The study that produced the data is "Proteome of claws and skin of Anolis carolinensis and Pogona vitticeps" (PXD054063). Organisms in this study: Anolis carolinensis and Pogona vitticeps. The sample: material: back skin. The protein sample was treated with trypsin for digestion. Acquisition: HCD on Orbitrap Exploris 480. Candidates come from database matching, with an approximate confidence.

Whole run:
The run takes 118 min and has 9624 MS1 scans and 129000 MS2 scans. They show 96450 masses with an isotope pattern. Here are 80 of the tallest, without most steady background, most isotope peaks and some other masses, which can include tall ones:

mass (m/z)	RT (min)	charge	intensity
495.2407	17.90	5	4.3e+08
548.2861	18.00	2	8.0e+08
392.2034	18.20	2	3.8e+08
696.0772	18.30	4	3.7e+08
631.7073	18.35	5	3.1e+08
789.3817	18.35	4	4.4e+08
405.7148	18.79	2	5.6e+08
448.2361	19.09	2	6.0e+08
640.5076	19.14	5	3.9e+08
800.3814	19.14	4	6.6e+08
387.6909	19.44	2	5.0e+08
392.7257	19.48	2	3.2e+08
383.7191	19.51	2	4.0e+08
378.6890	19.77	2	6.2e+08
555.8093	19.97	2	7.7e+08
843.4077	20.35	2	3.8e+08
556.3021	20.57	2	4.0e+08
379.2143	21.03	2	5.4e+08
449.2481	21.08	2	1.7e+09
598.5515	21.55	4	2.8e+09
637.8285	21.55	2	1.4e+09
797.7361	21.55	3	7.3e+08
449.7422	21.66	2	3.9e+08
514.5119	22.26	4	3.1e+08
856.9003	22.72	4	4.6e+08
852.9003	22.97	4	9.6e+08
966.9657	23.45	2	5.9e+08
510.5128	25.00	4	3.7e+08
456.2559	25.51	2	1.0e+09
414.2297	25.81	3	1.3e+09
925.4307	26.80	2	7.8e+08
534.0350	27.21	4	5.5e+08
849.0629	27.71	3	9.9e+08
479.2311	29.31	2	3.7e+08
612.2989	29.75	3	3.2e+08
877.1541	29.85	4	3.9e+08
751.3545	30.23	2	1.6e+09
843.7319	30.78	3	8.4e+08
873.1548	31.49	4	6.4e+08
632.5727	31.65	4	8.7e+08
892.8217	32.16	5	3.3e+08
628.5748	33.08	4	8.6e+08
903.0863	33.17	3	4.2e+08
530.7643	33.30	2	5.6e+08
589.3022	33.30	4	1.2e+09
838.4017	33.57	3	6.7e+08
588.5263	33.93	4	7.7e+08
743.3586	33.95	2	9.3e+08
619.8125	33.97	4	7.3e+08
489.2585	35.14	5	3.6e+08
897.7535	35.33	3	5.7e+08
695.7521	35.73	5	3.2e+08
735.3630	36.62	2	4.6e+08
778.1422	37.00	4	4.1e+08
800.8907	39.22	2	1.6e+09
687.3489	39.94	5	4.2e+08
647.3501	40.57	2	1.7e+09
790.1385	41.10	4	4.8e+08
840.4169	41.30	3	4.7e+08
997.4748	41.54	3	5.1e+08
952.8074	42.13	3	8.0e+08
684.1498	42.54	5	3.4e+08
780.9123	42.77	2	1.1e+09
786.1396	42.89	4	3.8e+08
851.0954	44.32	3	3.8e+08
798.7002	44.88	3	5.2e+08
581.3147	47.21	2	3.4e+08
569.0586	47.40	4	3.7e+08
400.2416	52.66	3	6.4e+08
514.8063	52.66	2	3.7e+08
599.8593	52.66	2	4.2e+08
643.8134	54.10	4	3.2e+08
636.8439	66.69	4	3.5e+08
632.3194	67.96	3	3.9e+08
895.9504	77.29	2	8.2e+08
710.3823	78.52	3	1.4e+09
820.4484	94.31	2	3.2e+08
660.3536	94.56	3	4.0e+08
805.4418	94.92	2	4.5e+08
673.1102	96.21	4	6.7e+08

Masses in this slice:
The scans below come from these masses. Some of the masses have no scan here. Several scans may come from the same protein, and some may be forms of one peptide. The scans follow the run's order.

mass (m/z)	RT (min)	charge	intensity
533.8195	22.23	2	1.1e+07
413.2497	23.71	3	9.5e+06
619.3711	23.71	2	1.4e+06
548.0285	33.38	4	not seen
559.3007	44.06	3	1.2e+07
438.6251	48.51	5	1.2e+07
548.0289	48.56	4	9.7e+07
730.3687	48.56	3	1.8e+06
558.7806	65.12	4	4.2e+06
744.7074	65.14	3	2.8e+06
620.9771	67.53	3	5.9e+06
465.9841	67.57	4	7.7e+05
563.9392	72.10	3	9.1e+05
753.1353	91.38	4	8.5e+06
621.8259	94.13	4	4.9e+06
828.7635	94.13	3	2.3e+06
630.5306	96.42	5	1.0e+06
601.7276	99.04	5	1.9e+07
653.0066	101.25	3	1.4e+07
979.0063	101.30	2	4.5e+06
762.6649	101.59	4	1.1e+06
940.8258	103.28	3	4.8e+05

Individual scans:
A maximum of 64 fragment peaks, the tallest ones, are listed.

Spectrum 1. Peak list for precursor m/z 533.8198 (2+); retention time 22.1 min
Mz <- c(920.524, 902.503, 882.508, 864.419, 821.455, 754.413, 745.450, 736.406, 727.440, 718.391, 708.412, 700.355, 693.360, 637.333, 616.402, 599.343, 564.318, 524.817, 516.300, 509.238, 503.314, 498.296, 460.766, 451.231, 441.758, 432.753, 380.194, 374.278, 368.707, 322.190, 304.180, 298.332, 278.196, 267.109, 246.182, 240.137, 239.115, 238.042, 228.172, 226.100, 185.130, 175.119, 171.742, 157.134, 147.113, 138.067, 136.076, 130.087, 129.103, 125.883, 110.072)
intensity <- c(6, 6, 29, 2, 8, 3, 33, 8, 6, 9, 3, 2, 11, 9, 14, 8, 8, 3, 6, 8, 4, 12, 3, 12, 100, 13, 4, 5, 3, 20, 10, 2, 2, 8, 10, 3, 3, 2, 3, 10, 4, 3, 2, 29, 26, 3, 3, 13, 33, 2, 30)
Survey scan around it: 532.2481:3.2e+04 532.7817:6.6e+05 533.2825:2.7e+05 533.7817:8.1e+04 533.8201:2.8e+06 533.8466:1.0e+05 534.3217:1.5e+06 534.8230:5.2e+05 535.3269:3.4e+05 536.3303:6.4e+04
Peak identities:
y1 +K: 147.11
y2 +V: 246.18
y3 +K: 374.28
y5 +LE: 616.40
y6 +E: 745.45
y7 +H: 882.51
y7++: 441.76
y8++ +I: 498.30
b2 +AI: 185.13
b3 +H: 322.19
b4 +E: 451.23
b5 +L: 564.32
b6 +E: 693.36
b7 +K: 821.46
b8 +V: 920.52
b8++: 460.77
y1-H2O: 129.10
y1-NH3: 130.09
y2-H2O: 228.17
y6-H2O: 727.44
y7-H2O++: 432.75
b3-H2O: 304.18
a2: 157.13
parent-H2O++: 524.82
internal HE-CO: 239.12
internal HE: 267.11
internal IHE: 380.19
internal HELE: 509.24
imm. H: 110.07
Suggested sequence: AIHELEKVK - secure, 99%

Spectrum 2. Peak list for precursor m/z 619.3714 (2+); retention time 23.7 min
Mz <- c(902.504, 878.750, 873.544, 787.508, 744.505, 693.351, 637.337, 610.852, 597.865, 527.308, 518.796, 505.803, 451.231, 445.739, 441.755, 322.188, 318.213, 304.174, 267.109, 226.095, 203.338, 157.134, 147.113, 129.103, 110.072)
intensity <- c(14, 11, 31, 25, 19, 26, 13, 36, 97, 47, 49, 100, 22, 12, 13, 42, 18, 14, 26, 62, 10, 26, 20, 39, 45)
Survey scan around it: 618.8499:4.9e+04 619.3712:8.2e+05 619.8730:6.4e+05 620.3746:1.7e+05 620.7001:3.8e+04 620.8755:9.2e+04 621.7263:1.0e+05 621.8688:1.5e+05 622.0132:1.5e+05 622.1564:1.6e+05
Relative to scan 1, the neutral mass is about 171.10 Da heavier. The peaks in common include scan 1's b3, b4, b6 and y1. Moved by the same mass, divided by the ion's charge: that scan's y5 to 787.51 (y6 here), y7++ to 527.31 (y8++ here).
Peak identities:
y1 +K: 147.11
y2 +K[+43.0058]: 318.21
y6: 787.51
y8++ +HE: 527.31
b3 +AIH: 322.19
b4 +E: 451.23
b6 +LE: 693.35
y1-H2O: 129.10
y8-NH3++: 518.80
b3-H2O: 304.17
b8-H2O: 902.50
a2: 157.13
parent-NH3++: 610.85
internal HE: 267.11
imm. H: 110.07
Suggested sequence: AIHELEKVK[+43.0058]K - probable, 85%

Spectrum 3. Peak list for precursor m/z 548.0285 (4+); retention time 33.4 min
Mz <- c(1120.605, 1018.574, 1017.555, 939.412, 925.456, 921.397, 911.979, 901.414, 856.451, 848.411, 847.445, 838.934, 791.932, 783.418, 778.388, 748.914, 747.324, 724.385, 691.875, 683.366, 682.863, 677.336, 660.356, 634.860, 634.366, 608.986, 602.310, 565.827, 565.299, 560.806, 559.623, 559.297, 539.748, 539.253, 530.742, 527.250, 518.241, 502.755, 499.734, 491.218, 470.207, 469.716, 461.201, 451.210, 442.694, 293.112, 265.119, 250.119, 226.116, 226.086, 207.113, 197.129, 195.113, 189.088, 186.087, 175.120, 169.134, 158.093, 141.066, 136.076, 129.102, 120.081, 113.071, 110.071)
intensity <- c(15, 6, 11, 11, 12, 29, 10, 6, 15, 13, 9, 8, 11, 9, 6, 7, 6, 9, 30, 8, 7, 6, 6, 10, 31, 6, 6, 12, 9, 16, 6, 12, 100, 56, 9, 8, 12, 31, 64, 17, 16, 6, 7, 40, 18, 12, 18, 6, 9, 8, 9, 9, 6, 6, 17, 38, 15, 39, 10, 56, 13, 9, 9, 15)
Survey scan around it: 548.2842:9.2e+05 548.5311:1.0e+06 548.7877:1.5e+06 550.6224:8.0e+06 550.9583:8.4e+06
Peak identities:
y8: 1017.56
y9++ +L: 565.83
y10++ +H: 634.37
y11++ +D: 691.88
y13++ +SL: 791.93
y14++ +E: 856.45
b2 +NA: 186.09
y1-H2O: 129.10
y11-H2O++: 682.86
y11-NH3++: 683.37
y13-NH3++: 783.42
y14-H2O++: 847.45
y15-H2O++: 911.98
a2: 158.09
imm. H: 110.07
imm. Y: 136.08
Suggested sequence: NAYEESLDHLETLKRENK - probable, 90%

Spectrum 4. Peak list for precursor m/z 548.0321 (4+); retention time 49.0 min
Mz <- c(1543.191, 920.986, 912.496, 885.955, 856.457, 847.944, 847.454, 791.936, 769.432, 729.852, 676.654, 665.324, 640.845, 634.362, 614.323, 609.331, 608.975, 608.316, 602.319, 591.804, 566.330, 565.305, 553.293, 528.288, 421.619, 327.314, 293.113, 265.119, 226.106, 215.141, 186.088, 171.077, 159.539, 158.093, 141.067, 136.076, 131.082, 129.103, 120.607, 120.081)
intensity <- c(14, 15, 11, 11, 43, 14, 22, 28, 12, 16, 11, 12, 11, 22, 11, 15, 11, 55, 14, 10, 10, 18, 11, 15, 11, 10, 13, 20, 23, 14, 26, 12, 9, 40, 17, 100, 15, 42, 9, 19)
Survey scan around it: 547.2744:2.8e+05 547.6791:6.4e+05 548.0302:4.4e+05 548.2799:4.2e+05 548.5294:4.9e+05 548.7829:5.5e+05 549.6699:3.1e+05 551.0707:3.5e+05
Same precursor as scan 3, but 16 min later. Shared peaks include that scan's b2, y10++, y13++ and y14++.
Peak identities:
y2++ +NK: 131.08
y10++: 634.36
y13++ +SLD: 791.94
y13+++: 528.29
y14++ +E: 856.46
y15++ +E: 920.99
y15+++: 614.32
b2 +NA: 186.09
y1-H2O: 129.10
y14-H2O++: 847.45
y14-NH3++: 847.94
a2: 158.09
internal TL: 215.14
internal YE-CO: 265.12
internal YE: 293.11
imm. Y: 136.08
Suggested sequence: NAYEESLDHLETLKRENK - probable, 90%

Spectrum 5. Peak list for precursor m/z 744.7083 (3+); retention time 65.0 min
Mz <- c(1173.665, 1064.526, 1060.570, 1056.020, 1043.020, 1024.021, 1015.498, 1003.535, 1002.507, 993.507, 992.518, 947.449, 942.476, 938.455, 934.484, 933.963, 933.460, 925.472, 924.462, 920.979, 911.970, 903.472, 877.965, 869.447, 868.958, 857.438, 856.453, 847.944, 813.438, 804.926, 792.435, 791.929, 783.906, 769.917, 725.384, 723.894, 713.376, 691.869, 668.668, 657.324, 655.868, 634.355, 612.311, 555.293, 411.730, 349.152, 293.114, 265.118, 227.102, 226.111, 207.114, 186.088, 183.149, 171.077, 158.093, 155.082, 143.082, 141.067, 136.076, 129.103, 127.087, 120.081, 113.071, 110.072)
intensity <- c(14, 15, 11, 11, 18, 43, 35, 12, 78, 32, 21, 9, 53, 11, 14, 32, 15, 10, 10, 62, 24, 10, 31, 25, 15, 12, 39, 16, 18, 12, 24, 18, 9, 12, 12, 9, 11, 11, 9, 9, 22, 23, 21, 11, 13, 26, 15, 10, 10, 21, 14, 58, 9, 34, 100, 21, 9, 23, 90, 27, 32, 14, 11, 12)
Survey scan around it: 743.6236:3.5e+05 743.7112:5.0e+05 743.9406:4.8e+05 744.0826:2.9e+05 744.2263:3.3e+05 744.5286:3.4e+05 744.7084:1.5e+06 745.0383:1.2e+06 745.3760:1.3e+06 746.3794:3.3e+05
Against scan 4, this peptide measures about 43.00 Da heavier. Recurring here: scan 4's b2. Moved by the same mass, divided by the ion's charge: scan 4's y10++ to 655.87, y13++ to 813.44, y14++ to 877.97, y15++ to 942.48.
Peak identities:
y8: 1060.57
y9 +L: 1173.67
y10++ +H: 655.87
y11++ +D: 713.38
y12++ +L: 769.92
y13++ +S: 813.44
y14++ +E: 877.97
y15++ +E: 942.48
y16++ +Y: 1024.02
b2 +NA: 186.09
b3 +Y: 349.15
y1-H2O: 129.10
y13-NH3++: 804.93
y14-H2O++: 868.96
y14-NH3++: 869.45
y15-H2O++: 933.46
y15-NH3++: 933.96
y16-NH3++: 1015.50
a2: 158.09
internal YE-CO: 265.12
internal YE: 293.11
imm. H: 110.07
imm. Y: 136.08
Suggested sequence: NAYEESLDHLETLK[+43.0058]RENK - favoured, 65%

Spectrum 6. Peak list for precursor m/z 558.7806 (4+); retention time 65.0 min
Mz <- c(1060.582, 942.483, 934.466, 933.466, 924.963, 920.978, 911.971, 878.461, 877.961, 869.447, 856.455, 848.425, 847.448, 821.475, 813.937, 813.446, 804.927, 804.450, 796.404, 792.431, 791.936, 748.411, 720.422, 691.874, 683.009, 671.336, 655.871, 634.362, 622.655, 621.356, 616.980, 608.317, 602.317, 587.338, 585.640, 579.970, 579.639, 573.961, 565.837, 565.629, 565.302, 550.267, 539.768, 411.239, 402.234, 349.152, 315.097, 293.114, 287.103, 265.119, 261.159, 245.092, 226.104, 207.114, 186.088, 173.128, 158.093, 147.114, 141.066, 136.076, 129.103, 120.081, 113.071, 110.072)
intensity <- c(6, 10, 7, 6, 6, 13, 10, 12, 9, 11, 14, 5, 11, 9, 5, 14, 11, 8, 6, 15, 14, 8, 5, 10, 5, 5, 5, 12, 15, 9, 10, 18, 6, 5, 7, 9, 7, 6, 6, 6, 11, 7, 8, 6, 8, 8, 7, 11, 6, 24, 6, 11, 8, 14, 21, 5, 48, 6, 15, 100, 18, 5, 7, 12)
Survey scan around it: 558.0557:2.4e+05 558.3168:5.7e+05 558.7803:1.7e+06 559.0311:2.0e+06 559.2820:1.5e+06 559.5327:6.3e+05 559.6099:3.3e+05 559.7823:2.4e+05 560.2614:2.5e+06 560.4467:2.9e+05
Compared with scan 4, the neutral mass is about 42.99 Da heavier. Recurring here: that scan's b2. Moved by the same mass, divided by the ion's charge: that scan's y10++ to 655.87, y13++ to 813.45, y14++ to 877.96, y15++ to 942.48.
Peak identities:
y1 +K: 147.11
y2 +N: 261.16
y8: 1060.58
y9++ +L: 587.34
y10++ +H: 655.87
y13++ +SLD: 813.45
y14++ +E: 877.96
y14+++: 585.64
y15++ +E: 942.48
y16+++ +Y: 683.01
b2 +NA: 186.09
b3 +Y: 349.15
y1-H2O: 129.10
y13-NH3++: 804.93
y14-NH3++: 869.45
y15-H2O++: 933.47
a2: 158.09
imm. H: 110.07
imm. Y: 136.08
y14++ isotope: 878.46
Suggested sequence: NAYEESLDHLETLK[+43.0058]RENK - uncertain, 55%

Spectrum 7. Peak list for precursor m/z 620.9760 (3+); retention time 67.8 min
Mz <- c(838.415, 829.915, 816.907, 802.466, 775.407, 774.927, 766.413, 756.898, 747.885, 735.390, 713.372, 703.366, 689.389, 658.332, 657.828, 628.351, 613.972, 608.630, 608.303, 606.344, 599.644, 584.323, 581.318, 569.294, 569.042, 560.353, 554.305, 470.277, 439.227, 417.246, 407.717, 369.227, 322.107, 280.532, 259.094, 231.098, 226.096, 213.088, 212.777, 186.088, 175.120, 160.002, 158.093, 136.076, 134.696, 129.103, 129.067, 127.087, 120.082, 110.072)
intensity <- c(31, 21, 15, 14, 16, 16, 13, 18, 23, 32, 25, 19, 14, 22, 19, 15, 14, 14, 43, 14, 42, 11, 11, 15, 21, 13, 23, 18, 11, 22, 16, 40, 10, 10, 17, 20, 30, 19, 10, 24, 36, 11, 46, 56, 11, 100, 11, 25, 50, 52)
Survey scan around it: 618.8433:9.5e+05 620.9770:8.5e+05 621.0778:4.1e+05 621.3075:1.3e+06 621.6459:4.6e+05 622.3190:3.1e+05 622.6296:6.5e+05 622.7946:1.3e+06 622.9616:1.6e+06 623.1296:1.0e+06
Relative to scan 3, the neutral mass is about 328.18 Da lighter. Recurring here: scan 3's b2. Moved by the same mass, divided by the ion's charge: that scan's y8 to 689.39 (y5 here), y10++ to 470.28 (y7++ here).
Peak identities:
y1 +R: 175.12
y4 +TLK[+43.0058]: 560.35
y5 +E: 689.39
y6 +L: 802.47
y7++ +H: 470.28
y9++ +LD: 584.32
y12++ +EES: 756.90
y13++ +Y: 838.42
b2 +NA: 186.09
y12-H2O++: 747.89
y13-NH3++: 829.92
a2: 158.09
imm. H: 110.07
imm. Y: 136.08
Suggested sequence: NAYEESLDHLETLK[+43.0058]R - probable, 85%

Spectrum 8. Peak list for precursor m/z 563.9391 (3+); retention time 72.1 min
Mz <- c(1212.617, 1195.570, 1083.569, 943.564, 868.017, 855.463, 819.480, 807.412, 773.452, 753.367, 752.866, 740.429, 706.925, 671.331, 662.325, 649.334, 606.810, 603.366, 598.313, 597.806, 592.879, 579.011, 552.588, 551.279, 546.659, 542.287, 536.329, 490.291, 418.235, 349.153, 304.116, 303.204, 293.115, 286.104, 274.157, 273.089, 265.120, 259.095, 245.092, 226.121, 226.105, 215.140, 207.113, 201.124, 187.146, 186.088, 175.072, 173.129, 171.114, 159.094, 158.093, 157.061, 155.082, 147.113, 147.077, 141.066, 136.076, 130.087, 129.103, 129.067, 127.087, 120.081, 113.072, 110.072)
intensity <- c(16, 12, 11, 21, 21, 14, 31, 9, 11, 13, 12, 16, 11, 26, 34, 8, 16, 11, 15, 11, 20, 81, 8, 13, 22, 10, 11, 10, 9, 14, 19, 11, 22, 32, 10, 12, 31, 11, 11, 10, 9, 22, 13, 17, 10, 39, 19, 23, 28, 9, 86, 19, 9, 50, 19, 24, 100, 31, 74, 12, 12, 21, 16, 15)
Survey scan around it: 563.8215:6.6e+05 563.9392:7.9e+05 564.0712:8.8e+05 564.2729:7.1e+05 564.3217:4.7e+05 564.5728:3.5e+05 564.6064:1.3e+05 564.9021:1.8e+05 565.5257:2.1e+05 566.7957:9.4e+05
Against scan 3, this peptide measures about 499.29 Da lighter. The peaks in common include that scan's b2. Moved by the same mass, divided by the ion's charge: scan 3's y13++ to 542.29 (y9++ here), y14++ to 606.81 (y10++ here).
Peak identities:
y1 +K: 147.11
y4 +ETL: 490.29
y5 +L: 603.37
y6 +H: 740.43
y7 +D: 855.46
y9 +S[+27.9949]L: 1083.57
y9++: 542.29
y10 +E: 1212.62
y10++: 606.81
y11++ +E: 671.33
y12++ +Y: 752.87
b2 +NA: 186.09
b3 +Y: 349.15
y1-H2O: 129.10
y1-NH3: 130.09
y10-NH3: 1195.57
y10-H2O++: 597.81
y11-H2O++: 662.33
a2: 158.09
imm. H: 110.07
imm. Y: 136.08
y10-H2O++ isotope: 598.31
y12++ isotope: 753.37
Suggested sequence: NAYEES[+27.9949]LDHLETLK - probable, 90%

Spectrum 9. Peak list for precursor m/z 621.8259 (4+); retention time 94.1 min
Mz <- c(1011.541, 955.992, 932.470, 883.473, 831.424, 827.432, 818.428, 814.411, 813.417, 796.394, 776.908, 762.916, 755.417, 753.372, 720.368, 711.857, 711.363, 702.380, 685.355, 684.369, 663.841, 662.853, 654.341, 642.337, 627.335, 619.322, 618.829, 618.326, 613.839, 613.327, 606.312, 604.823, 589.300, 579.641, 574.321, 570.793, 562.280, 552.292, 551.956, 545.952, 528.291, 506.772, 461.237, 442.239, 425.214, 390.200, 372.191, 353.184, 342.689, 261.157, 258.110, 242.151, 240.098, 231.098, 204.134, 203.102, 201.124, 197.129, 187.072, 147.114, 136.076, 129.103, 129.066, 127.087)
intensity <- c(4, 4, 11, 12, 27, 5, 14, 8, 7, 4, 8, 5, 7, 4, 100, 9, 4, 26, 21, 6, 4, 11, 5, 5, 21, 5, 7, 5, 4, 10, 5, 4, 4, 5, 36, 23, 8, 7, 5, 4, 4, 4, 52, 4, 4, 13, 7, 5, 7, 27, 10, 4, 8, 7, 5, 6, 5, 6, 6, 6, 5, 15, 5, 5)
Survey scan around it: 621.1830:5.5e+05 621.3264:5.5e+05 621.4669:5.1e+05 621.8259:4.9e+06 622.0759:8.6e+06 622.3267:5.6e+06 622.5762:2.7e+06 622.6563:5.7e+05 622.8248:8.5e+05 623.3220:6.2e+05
Peak identities:
y1 +K: 147.11
y2 +G: 204.13
y3 +G: 261.16
y4 +E: 390.20
y5 +A: 461.24
y6 +I: 574.32
y7 +Q: 702.38
y8 +E: 831.42
y9 +T: 932.47
b4: 528.29
b5 +N: 642.34
b6 +L: 755.42
b7 +Q: 883.47
b7++: 442.24
b8 +Q: 1011.54
b9++ +E: 570.79
b10++ +I: 627.34
b11++ +A: 662.85
b12++ +D: 720.37
b13++ +L: 776.91
b14++ +T: 827.43
b14+++: 551.96
b16++ +EQ: 955.99
y1-H2O: 129.10
y4-H2O: 372.19
y7-H2O: 684.37
y7-NH3: 685.36
y7-H2O++: 342.69
y8-H2O: 813.42
b9-NH3++: 562.28
b10-H2O++: 618.33
b10-NH3++: 618.83
b11-NH3++: 654.34
b12-H2O++: 711.36
b12-NH3++: 711.86
b14-H2O++: 818.43
internal AD: 187.07
internal TE-CO: 203.10
internal TE: 231.10
internal QE-H2O: 240.10
internal LQ: 242.15
internal QE: 258.11
b14+++ isotope: 552.29
Suggested sequence: RENKNLQQEIADLTEQIAEGGK - secure, 99%

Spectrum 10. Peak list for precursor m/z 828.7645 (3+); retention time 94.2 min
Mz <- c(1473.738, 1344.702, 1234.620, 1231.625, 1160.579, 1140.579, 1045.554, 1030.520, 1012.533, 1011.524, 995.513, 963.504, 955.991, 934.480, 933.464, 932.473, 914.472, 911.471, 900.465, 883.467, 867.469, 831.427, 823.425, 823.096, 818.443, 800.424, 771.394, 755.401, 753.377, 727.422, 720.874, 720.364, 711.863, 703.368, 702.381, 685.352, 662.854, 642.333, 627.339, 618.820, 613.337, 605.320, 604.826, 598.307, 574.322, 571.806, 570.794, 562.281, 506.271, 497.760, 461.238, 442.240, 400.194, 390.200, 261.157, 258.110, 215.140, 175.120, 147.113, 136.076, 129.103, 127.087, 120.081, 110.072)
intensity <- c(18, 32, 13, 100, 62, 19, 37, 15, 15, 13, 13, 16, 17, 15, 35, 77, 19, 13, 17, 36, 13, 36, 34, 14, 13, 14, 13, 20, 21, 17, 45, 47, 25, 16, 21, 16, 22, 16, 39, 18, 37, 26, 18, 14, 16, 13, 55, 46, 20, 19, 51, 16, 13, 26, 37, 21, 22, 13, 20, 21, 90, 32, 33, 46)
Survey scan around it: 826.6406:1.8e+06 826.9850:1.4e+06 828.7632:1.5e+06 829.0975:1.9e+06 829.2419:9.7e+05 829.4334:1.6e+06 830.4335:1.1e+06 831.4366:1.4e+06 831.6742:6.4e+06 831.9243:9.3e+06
The same neutral mass as scan 9, at another charge and at about the same time. Shared peaks include scan 9's y1, y3, y4, y5, y6, y7, y8 and y9.
Peak identities:
y1 +K: 147.11
y3 +GG: 261.16
y4 +E: 390.20
y5 +A: 461.24
y6 +I: 574.32
y7 +Q: 702.38
y8 +E: 831.43
y9 +T: 932.47
y10 +L: 1045.55
y11 +D: 1160.58
y12 +A: 1231.63
y13 +I: 1344.70
y14 +E: 1473.74
b3 +REN: 400.19
b5 +KN: 642.33
b7 +LQ: 883.47
b7++: 442.24
b8 +Q: 1011.52
b8++: 506.27
b9 +E: 1140.58
b9++: 570.79
b10++ +I: 627.34
b11++ +A: 662.85
b12++ +D: 720.36
b16++: 955.99
b17++ +I: 1012.53
y1-H2O: 129.10
y7-NH3: 685.35
y9-H2O: 914.47
b8-NH3++: 497.76
b9-NH3++: 562.28
b10-NH3++: 618.82
b12-NH3++: 711.86
parent-NH3+++: 823.10
internal LT: 215.14
internal QE: 258.11
parent-NH3+++ isotope: 823.43
Suggested sequence: RENKNLQQEIADLTEQIAEGGK - secure, 99%

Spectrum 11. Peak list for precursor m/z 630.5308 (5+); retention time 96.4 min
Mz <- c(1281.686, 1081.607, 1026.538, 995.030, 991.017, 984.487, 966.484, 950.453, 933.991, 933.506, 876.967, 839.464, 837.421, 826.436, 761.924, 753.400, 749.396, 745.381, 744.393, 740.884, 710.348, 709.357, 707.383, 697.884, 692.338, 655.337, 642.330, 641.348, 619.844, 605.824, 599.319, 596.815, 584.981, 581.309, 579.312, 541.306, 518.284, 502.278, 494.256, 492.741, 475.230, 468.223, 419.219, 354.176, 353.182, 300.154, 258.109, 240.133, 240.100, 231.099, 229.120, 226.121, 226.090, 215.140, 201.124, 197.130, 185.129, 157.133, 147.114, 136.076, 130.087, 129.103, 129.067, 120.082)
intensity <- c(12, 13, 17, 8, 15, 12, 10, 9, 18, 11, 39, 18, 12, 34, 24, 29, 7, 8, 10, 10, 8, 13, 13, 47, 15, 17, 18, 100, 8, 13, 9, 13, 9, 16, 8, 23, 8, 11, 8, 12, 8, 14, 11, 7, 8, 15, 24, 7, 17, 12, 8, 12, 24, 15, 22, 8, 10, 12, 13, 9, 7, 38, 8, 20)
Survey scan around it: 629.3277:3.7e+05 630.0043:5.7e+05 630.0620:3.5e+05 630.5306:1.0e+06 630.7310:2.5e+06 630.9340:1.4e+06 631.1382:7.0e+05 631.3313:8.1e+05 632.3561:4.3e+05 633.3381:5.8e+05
Peak identities:
y1 +K: 147.11
y4 +ELE: 518.28
y5 +H: 655.34
y7 +AI: 839.46
y10 +GGK: 1081.61
y10++: 541.31
y11++ +E: 605.82
y12 +A: 1281.69
y12++: 641.35
y13++ +I: 697.88
y14++ +Q: 761.92
y15++ +E: 826.44
y16++ +T: 876.97
y16+++: 584.98
y17++ +L: 933.51
y18++ +D: 991.02
y19++ +A: 1026.54
b5: 599.32
b8 +QQE: 984.49
b8++: 492.74
b13++: 749.40
y1-H2O: 129.10
y1-NH3: 130.09
y11-H2O++: 596.82
y14-NH3++: 753.40
b3-H2O: 354.18
b4-H2O: 468.22
b5-H2O: 581.31
b6-H2O: 709.36
b6-NH3: 710.35
b7-H2O: 837.42
b7-H2O++: 419.22
internal IA-CO: 157.13
internal IA: 185.13
internal LT-H2O: 197.13
internal DL-CO: 201.12
internal LT: 215.14
internal DL: 229.12
internal TE: 231.10
internal QE-H2O: 240.10
internal QE: 258.11
Suggested sequence: ENKNLQQEIADLTEQIAEGGKAIHELEK - secure, 99%

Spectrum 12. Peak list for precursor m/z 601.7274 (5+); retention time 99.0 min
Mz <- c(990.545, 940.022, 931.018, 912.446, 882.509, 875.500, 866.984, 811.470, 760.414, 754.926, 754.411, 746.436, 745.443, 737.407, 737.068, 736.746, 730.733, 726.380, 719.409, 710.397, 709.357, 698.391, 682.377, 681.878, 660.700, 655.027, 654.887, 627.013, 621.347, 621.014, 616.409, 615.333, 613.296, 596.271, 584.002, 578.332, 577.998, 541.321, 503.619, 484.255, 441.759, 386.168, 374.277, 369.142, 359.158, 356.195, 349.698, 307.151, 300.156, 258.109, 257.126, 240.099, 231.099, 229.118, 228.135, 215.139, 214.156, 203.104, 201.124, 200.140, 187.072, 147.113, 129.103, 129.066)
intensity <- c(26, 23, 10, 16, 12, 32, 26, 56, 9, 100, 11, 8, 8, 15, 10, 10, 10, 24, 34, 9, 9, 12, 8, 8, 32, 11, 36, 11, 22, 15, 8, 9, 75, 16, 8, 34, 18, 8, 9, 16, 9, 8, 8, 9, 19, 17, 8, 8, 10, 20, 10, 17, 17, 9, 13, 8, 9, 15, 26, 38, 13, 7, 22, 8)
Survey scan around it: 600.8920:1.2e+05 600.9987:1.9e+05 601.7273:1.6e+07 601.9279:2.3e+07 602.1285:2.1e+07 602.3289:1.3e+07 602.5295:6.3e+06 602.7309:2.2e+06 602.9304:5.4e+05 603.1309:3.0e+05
Compared with scan 1, the neutral mass is about 1937.98 Da heavier. Shared peaks include scan 1's y1, y3, y5, y6, y7 and y7++.
Peak identities:
y1 +K: 147.11
y3 +KV: 374.28
y5 +LE: 616.41
y6 +E: 745.44
y7 +H: 882.51
y7++: 441.76
y12++: 654.89
y13++ +E: 719.41
y14++ +A: 754.93
y14+++: 503.62
y15++ +I: 811.47
y15+++: 541.32
y16++ +Q: 875.50
y16+++: 584.00
y17++ +E: 940.02
y17+++: 627.01
y18++ +T: 990.55
y18+++: 660.70
y19+++ +L: 698.39
y21+++ +AD: 760.41
b2 +NL: 228.14
b3 +Q: 356.20
b4 +Q: 484.26
b5 +E: 613.30
b6 +I: 726.38
b8 +AD: 912.45
y1-H2O: 129.10
y13-H2O++: 710.40
y16-NH3++: 866.98
y17-H2O++: 931.02
b5-NH3: 596.27
b6-NH3: 709.36
a2: 200.14
internal AD: 187.07
internal DL-CO: 201.12
internal TE-CO: 203.10
internal LT: 215.14
internal DL: 229.12
internal TE: 231.10
internal QE-H2O: 240.10
internal QQ: 257.13
internal QE: 258.11
internal IAD: 300.16
internal TEQ: 359.16
internal QQE: 386.17
Suggested sequence: NLQQEIADLTEQIAEGGKAIHELEKVK - secure, 99%

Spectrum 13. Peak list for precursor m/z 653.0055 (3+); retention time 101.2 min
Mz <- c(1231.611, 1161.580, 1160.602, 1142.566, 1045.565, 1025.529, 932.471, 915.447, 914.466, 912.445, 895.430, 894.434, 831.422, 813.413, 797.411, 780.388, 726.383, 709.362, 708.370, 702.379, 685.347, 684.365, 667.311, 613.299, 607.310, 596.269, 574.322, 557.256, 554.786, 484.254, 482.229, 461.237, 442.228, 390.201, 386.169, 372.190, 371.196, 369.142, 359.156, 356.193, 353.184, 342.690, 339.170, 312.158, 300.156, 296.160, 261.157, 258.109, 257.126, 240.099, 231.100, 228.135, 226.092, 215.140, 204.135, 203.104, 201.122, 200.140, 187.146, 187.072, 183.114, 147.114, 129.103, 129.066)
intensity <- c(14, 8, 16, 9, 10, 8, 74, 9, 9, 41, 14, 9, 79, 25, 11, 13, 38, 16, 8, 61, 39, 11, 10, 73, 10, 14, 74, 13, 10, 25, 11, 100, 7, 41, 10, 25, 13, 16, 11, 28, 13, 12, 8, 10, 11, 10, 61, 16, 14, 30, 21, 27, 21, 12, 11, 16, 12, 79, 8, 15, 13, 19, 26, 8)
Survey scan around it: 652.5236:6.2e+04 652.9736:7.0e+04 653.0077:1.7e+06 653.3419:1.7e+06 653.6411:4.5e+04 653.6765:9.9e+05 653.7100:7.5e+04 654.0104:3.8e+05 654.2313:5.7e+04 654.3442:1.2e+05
Compared with scan 10, this peptide measures about 527.28 Da lighter. Recurring here: scan 10's y4, y5, y6, y7, y8, y9, y10 and y12. Moved by the same mass: scan 10's b7 to 356.19 (b3 here), b8 to 484.25 (b4 here), b9 to 613.30 (b5 here).
Peak identities:
y1 +K: 147.11
y2 +G: 204.14
y3 +G: 261.16
y4 +E: 390.20
y5 +A: 461.24
y6 +I: 574.32
y7 +Q: 702.38
y8 +E: 831.42
y9 +T: 932.47
y10 +L: 1045.57
y12 +AD: 1231.61
b2 +NL: 228.14
b3 +Q: 356.19
b4 +Q: 484.25
b5 +E: 613.30
b6 +I: 726.38
b7 +A: 797.41
b8 +D: 912.45
b9 +L: 1025.53
y1-H2O: 129.10
y4-H2O: 372.19
y7-H2O: 684.37
y7-NH3: 685.35
y7-H2O++: 342.69
y8-H2O: 813.41
y9-H2O: 914.47
y9-NH3: 915.45
y11-H2O: 1142.57
y12-H2O++: 607.31
b3-NH3: 339.17
b5-NH3: 596.27
b6-H2O: 708.37
b6-NH3: 709.36
b7-NH3: 780.39
b8-H2O: 894.43
a2: 200.14
internal AD: 187.07
internal LT-CO: 187.15
internal TE-CO: 203.10
internal LT: 215.14
internal TE: 231.10
internal QE-H2O: 240.10
internal QQ: 257.13
internal QE: 258.11
internal IAD: 300.16
internal QEI-H2O: 353.18
internal TEQ: 359.16
internal QEI: 371.20
internal QQE: 386.17
internal QEIA: 442.23
Suggested sequence: NLQQEIADLTEQIAEGGK - secure, 99%

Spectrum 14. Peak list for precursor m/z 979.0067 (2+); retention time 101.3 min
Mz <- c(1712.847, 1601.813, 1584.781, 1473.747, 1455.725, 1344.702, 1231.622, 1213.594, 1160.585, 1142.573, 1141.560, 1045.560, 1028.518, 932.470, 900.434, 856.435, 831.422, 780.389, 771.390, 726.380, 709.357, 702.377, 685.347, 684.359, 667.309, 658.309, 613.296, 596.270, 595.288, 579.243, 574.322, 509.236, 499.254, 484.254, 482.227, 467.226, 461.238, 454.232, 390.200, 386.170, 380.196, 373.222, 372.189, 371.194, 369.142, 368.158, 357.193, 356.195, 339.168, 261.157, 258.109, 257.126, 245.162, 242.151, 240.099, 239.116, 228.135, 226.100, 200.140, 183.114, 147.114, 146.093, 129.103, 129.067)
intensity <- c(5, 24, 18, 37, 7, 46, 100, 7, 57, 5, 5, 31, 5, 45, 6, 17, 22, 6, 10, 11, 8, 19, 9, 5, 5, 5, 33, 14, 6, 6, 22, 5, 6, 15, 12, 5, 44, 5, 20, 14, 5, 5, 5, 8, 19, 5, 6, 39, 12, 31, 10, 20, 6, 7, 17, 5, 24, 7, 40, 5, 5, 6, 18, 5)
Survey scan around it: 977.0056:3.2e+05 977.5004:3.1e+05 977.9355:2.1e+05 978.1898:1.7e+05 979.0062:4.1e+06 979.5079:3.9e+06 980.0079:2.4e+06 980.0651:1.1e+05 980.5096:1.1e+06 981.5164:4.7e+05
The same neutral mass as scan 13, at another charge and at about the same time. Shared peaks include scan 13's y4, y5, y6, y7, y8, y9, y10 and y12.
Peak identities:
y1 +K: 147.11
y3 +GG: 261.16
y4 +E: 390.20
y5 +A: 461.24
y6 +I: 574.32
y7 +Q: 702.38
y8 +E: 831.42
y9 +T: 932.47
y10 +L: 1045.56
y11 +D: 1160.59
y12 +A: 1231.62
y13 +I: 1344.70
y14 +E: 1473.75
y15 +Q: 1601.81
b2 +NL: 228.14
b3 +Q: 356.20
b4 +Q: 484.25
b5 +E: 613.30
b6 +I: 726.38
y1-H2O: 129.10
y4-H2O: 372.19
y11-H2O: 1142.57
y15-NH3: 1584.78
y16-NH3: 1712.85
y16-H2O++: 856.44
b3-NH3: 339.17
b4-NH3: 467.23
b5-H2O: 595.29
b5-NH3: 596.27
b6-NH3: 709.36
b7-NH3: 780.39
a2: 200.14
internal QE-H2O: 240.10
internal LQ: 242.15
internal QQ: 257.13
internal QE: 258.11
internal QQE-H2O: 368.16
internal QEI: 371.19
internal QQE: 386.17
internal LQQE: 499.25
Suggested sequence: NLQQEIADLTEQIAEGGK - secure, 99%

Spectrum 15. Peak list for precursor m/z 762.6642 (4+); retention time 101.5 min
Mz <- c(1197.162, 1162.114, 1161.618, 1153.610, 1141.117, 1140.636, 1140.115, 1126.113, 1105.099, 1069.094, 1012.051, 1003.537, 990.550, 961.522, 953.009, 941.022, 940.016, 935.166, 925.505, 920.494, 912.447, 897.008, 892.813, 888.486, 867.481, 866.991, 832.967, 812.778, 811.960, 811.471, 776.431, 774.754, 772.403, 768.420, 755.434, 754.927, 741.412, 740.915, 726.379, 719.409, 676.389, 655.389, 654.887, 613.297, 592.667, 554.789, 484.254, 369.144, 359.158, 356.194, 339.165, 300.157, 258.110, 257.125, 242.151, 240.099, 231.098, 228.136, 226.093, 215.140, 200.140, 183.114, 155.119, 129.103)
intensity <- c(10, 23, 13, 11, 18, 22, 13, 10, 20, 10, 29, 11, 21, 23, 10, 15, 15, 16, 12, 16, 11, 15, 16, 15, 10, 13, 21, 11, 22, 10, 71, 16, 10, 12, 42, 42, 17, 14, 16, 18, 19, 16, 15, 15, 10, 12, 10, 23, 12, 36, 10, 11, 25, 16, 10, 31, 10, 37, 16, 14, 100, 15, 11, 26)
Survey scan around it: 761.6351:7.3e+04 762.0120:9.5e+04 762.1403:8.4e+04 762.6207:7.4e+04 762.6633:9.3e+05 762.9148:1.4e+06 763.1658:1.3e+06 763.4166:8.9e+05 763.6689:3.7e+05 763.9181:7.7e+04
Compared with scan 12, this peptide measures about 43.03 Da heavier. Shared peaks include scan 12's b2, b3, b4, b5, b6 and b8. Moved by the same mass, divided by the ion's charge: scan 12's y12++ to 676.39, y13++ to 740.92, y14++ to 776.43, y15++ to 832.97, y16++ to 897.01.
Peak identities:
y7: 925.51
y12++: 676.39
y13++ +E: 740.92
y14++ +A: 776.43
y15++ +I: 832.97
y16++ +Q: 897.01
y17++ +E: 961.52
y18++ +T: 1012.05
y20++ +DL: 1126.11
y21++ +A: 1161.62
y21+++: 774.75
b2 +NL: 228.14
b3 +Q: 356.19
b4 +Q: 484.25
b5 +E: 613.30
b6 +I: 726.38
b8 +AD: 912.45
y1-H2O: 129.10
y16-NH3++: 888.49
y17-NH3++: 953.01
y18-NH3++: 1003.54
b3-NH3: 339.17
a2: 200.14
internal LT: 215.14
internal TE: 231.10
internal QE-H2O: 240.10
internal LQ: 242.15
internal QQ: 257.13
internal QE: 258.11
internal IAD: 300.16
internal TEQ: 359.16
y13++ isotope: 741.41
y21++ isotope: 1162.11
Suggested sequence: NLQQEIADLTEQIAEGGKAIHELEK[+43.0058]VK - uncertain, 60%; else NLQQEIADLTEQIAEGGKAIHELEKVK[+43.0058] - outside chance, 20%

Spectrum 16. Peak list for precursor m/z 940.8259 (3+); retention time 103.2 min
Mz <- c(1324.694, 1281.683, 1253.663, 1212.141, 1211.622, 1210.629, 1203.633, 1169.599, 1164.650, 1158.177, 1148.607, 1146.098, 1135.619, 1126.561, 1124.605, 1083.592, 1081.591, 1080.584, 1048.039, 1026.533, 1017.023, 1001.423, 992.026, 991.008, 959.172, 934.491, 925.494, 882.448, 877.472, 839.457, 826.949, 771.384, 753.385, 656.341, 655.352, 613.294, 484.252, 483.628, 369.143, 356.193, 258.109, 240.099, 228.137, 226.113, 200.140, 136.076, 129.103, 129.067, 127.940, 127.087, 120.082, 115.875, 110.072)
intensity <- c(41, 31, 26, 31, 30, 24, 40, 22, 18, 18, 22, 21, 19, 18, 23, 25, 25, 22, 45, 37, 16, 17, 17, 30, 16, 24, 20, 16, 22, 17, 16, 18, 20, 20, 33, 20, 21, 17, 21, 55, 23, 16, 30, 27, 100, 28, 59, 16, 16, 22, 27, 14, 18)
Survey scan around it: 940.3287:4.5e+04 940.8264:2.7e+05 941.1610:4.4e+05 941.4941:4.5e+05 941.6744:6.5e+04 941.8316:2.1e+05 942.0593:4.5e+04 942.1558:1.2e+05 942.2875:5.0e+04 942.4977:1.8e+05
Peak identities:
y5: 655.35
y7 +AI: 839.46
y10 +GGK[+43.0058]: 1124.61
y11 +E: 1253.66
y12 +A: 1324.69
y19++: 1048.04
b2 +NL: 228.14
b3 +Q: 356.19
b4 +Q: 484.25
b5 +E: 613.29
b10: 1126.56
y1-H2O: 129.10
a2: 200.14
internal AEG-H2O: 240.10
internal AEG: 258.11
imm. H: 110.07
Suggested sequence: NLQQEIADLTEQIAEGGK[+43.0058]AIHELEK - outside chance, 35%

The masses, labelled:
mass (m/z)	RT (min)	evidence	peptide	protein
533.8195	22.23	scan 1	AIHELEKVK	Myosin-4-like (A0ABM5FMB9)
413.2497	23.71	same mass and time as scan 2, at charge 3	AIHELEKVK[+43.0058]K	Myosin-4-like (A0ABM5FMB9)
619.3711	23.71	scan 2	AIHELEKVK[+43.0058]K	Myosin-4-like (A0ABM5FMB9)
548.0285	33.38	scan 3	NAYEESLDHLETLKRENK	Myosin-4-like (A0ABM5FMB9)
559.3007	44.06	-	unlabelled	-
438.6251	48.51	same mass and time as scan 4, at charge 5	NAYEESLDHLETLKRENK	Myosin-4-like (A0ABM5FMB9)
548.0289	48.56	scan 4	NAYEESLDHLETLKRENK	Myosin-4-like (A0ABM5FMB9)
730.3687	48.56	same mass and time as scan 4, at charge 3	NAYEESLDHLETLKRENK	Myosin-4-like (A0ABM5FMB9)
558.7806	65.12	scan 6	NAYEESLDHLETLK[+43.0058]RENK (uncertain)	Myosin-4-like (A0ABM5FMB9), if the peptide is right
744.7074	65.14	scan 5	NAYEESLDHLETLK[+43.0058]RENK (uncertain)	Myosin-4-like (A0ABM5FMB9), if the peptide is right
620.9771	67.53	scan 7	NAYEESLDHLETLK[+43.0058]R	Myosin-4-like (A0ABM5FMB9)
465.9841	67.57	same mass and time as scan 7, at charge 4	NAYEESLDHLETLK[+43.0058]R	Myosin-4-like (A0ABM5FMB9)
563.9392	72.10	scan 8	NAYEES[+27.9949]LDHLETLK	Myosin-4-like (A0ABM5FMB9)
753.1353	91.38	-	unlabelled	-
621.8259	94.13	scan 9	RENKNLQQEIADLTEQIAEGGK	Myosin-4-like (A0ABM5FMB9)
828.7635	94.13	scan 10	RENKNLQQEIADLTEQIAEGGK	Myosin-4-like (A0ABM5FMB9)
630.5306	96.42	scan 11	ENKNLQQEIADLTEQIAEGGKAIHELEK	Myosin-4-like (A0ABM5FMB9)
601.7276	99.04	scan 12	NLQQEIADLTEQIAEGGKAIHELEKVK	Myosin-4-like (A0ABM5FMB9)
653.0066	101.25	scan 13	NLQQEIADLTEQIAEGGK	Myosin-4-like (A0ABM5FMB9)
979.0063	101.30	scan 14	NLQQEIADLTEQIAEGGK	Myosin-4-like (A0ABM5FMB9)
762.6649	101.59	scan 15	NLQQEIADLTEQIAEGGKAIHELEK[+43.0058]VK (uncertain)	Myosin-4-like (A0ABM5FMB9), if the peptide is right
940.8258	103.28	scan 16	NLQQEIADLTEQIAEGGK[+43.0058]AIHELEK (only a guess)	Myosin-4-like (A0ABM5FMB9), if the peptide is right

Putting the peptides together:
- Scans 1, 2, 3, 4, 7, 8, 9, 10, 11, 12, 13 and 14: 9 peptides of Myosin-4-like (LOC110075058, A0ABM5FMB9). These scans cover residues 1487-1532 of its 1936 residues. Scans 5, 6, 15 and 16 may belong here too.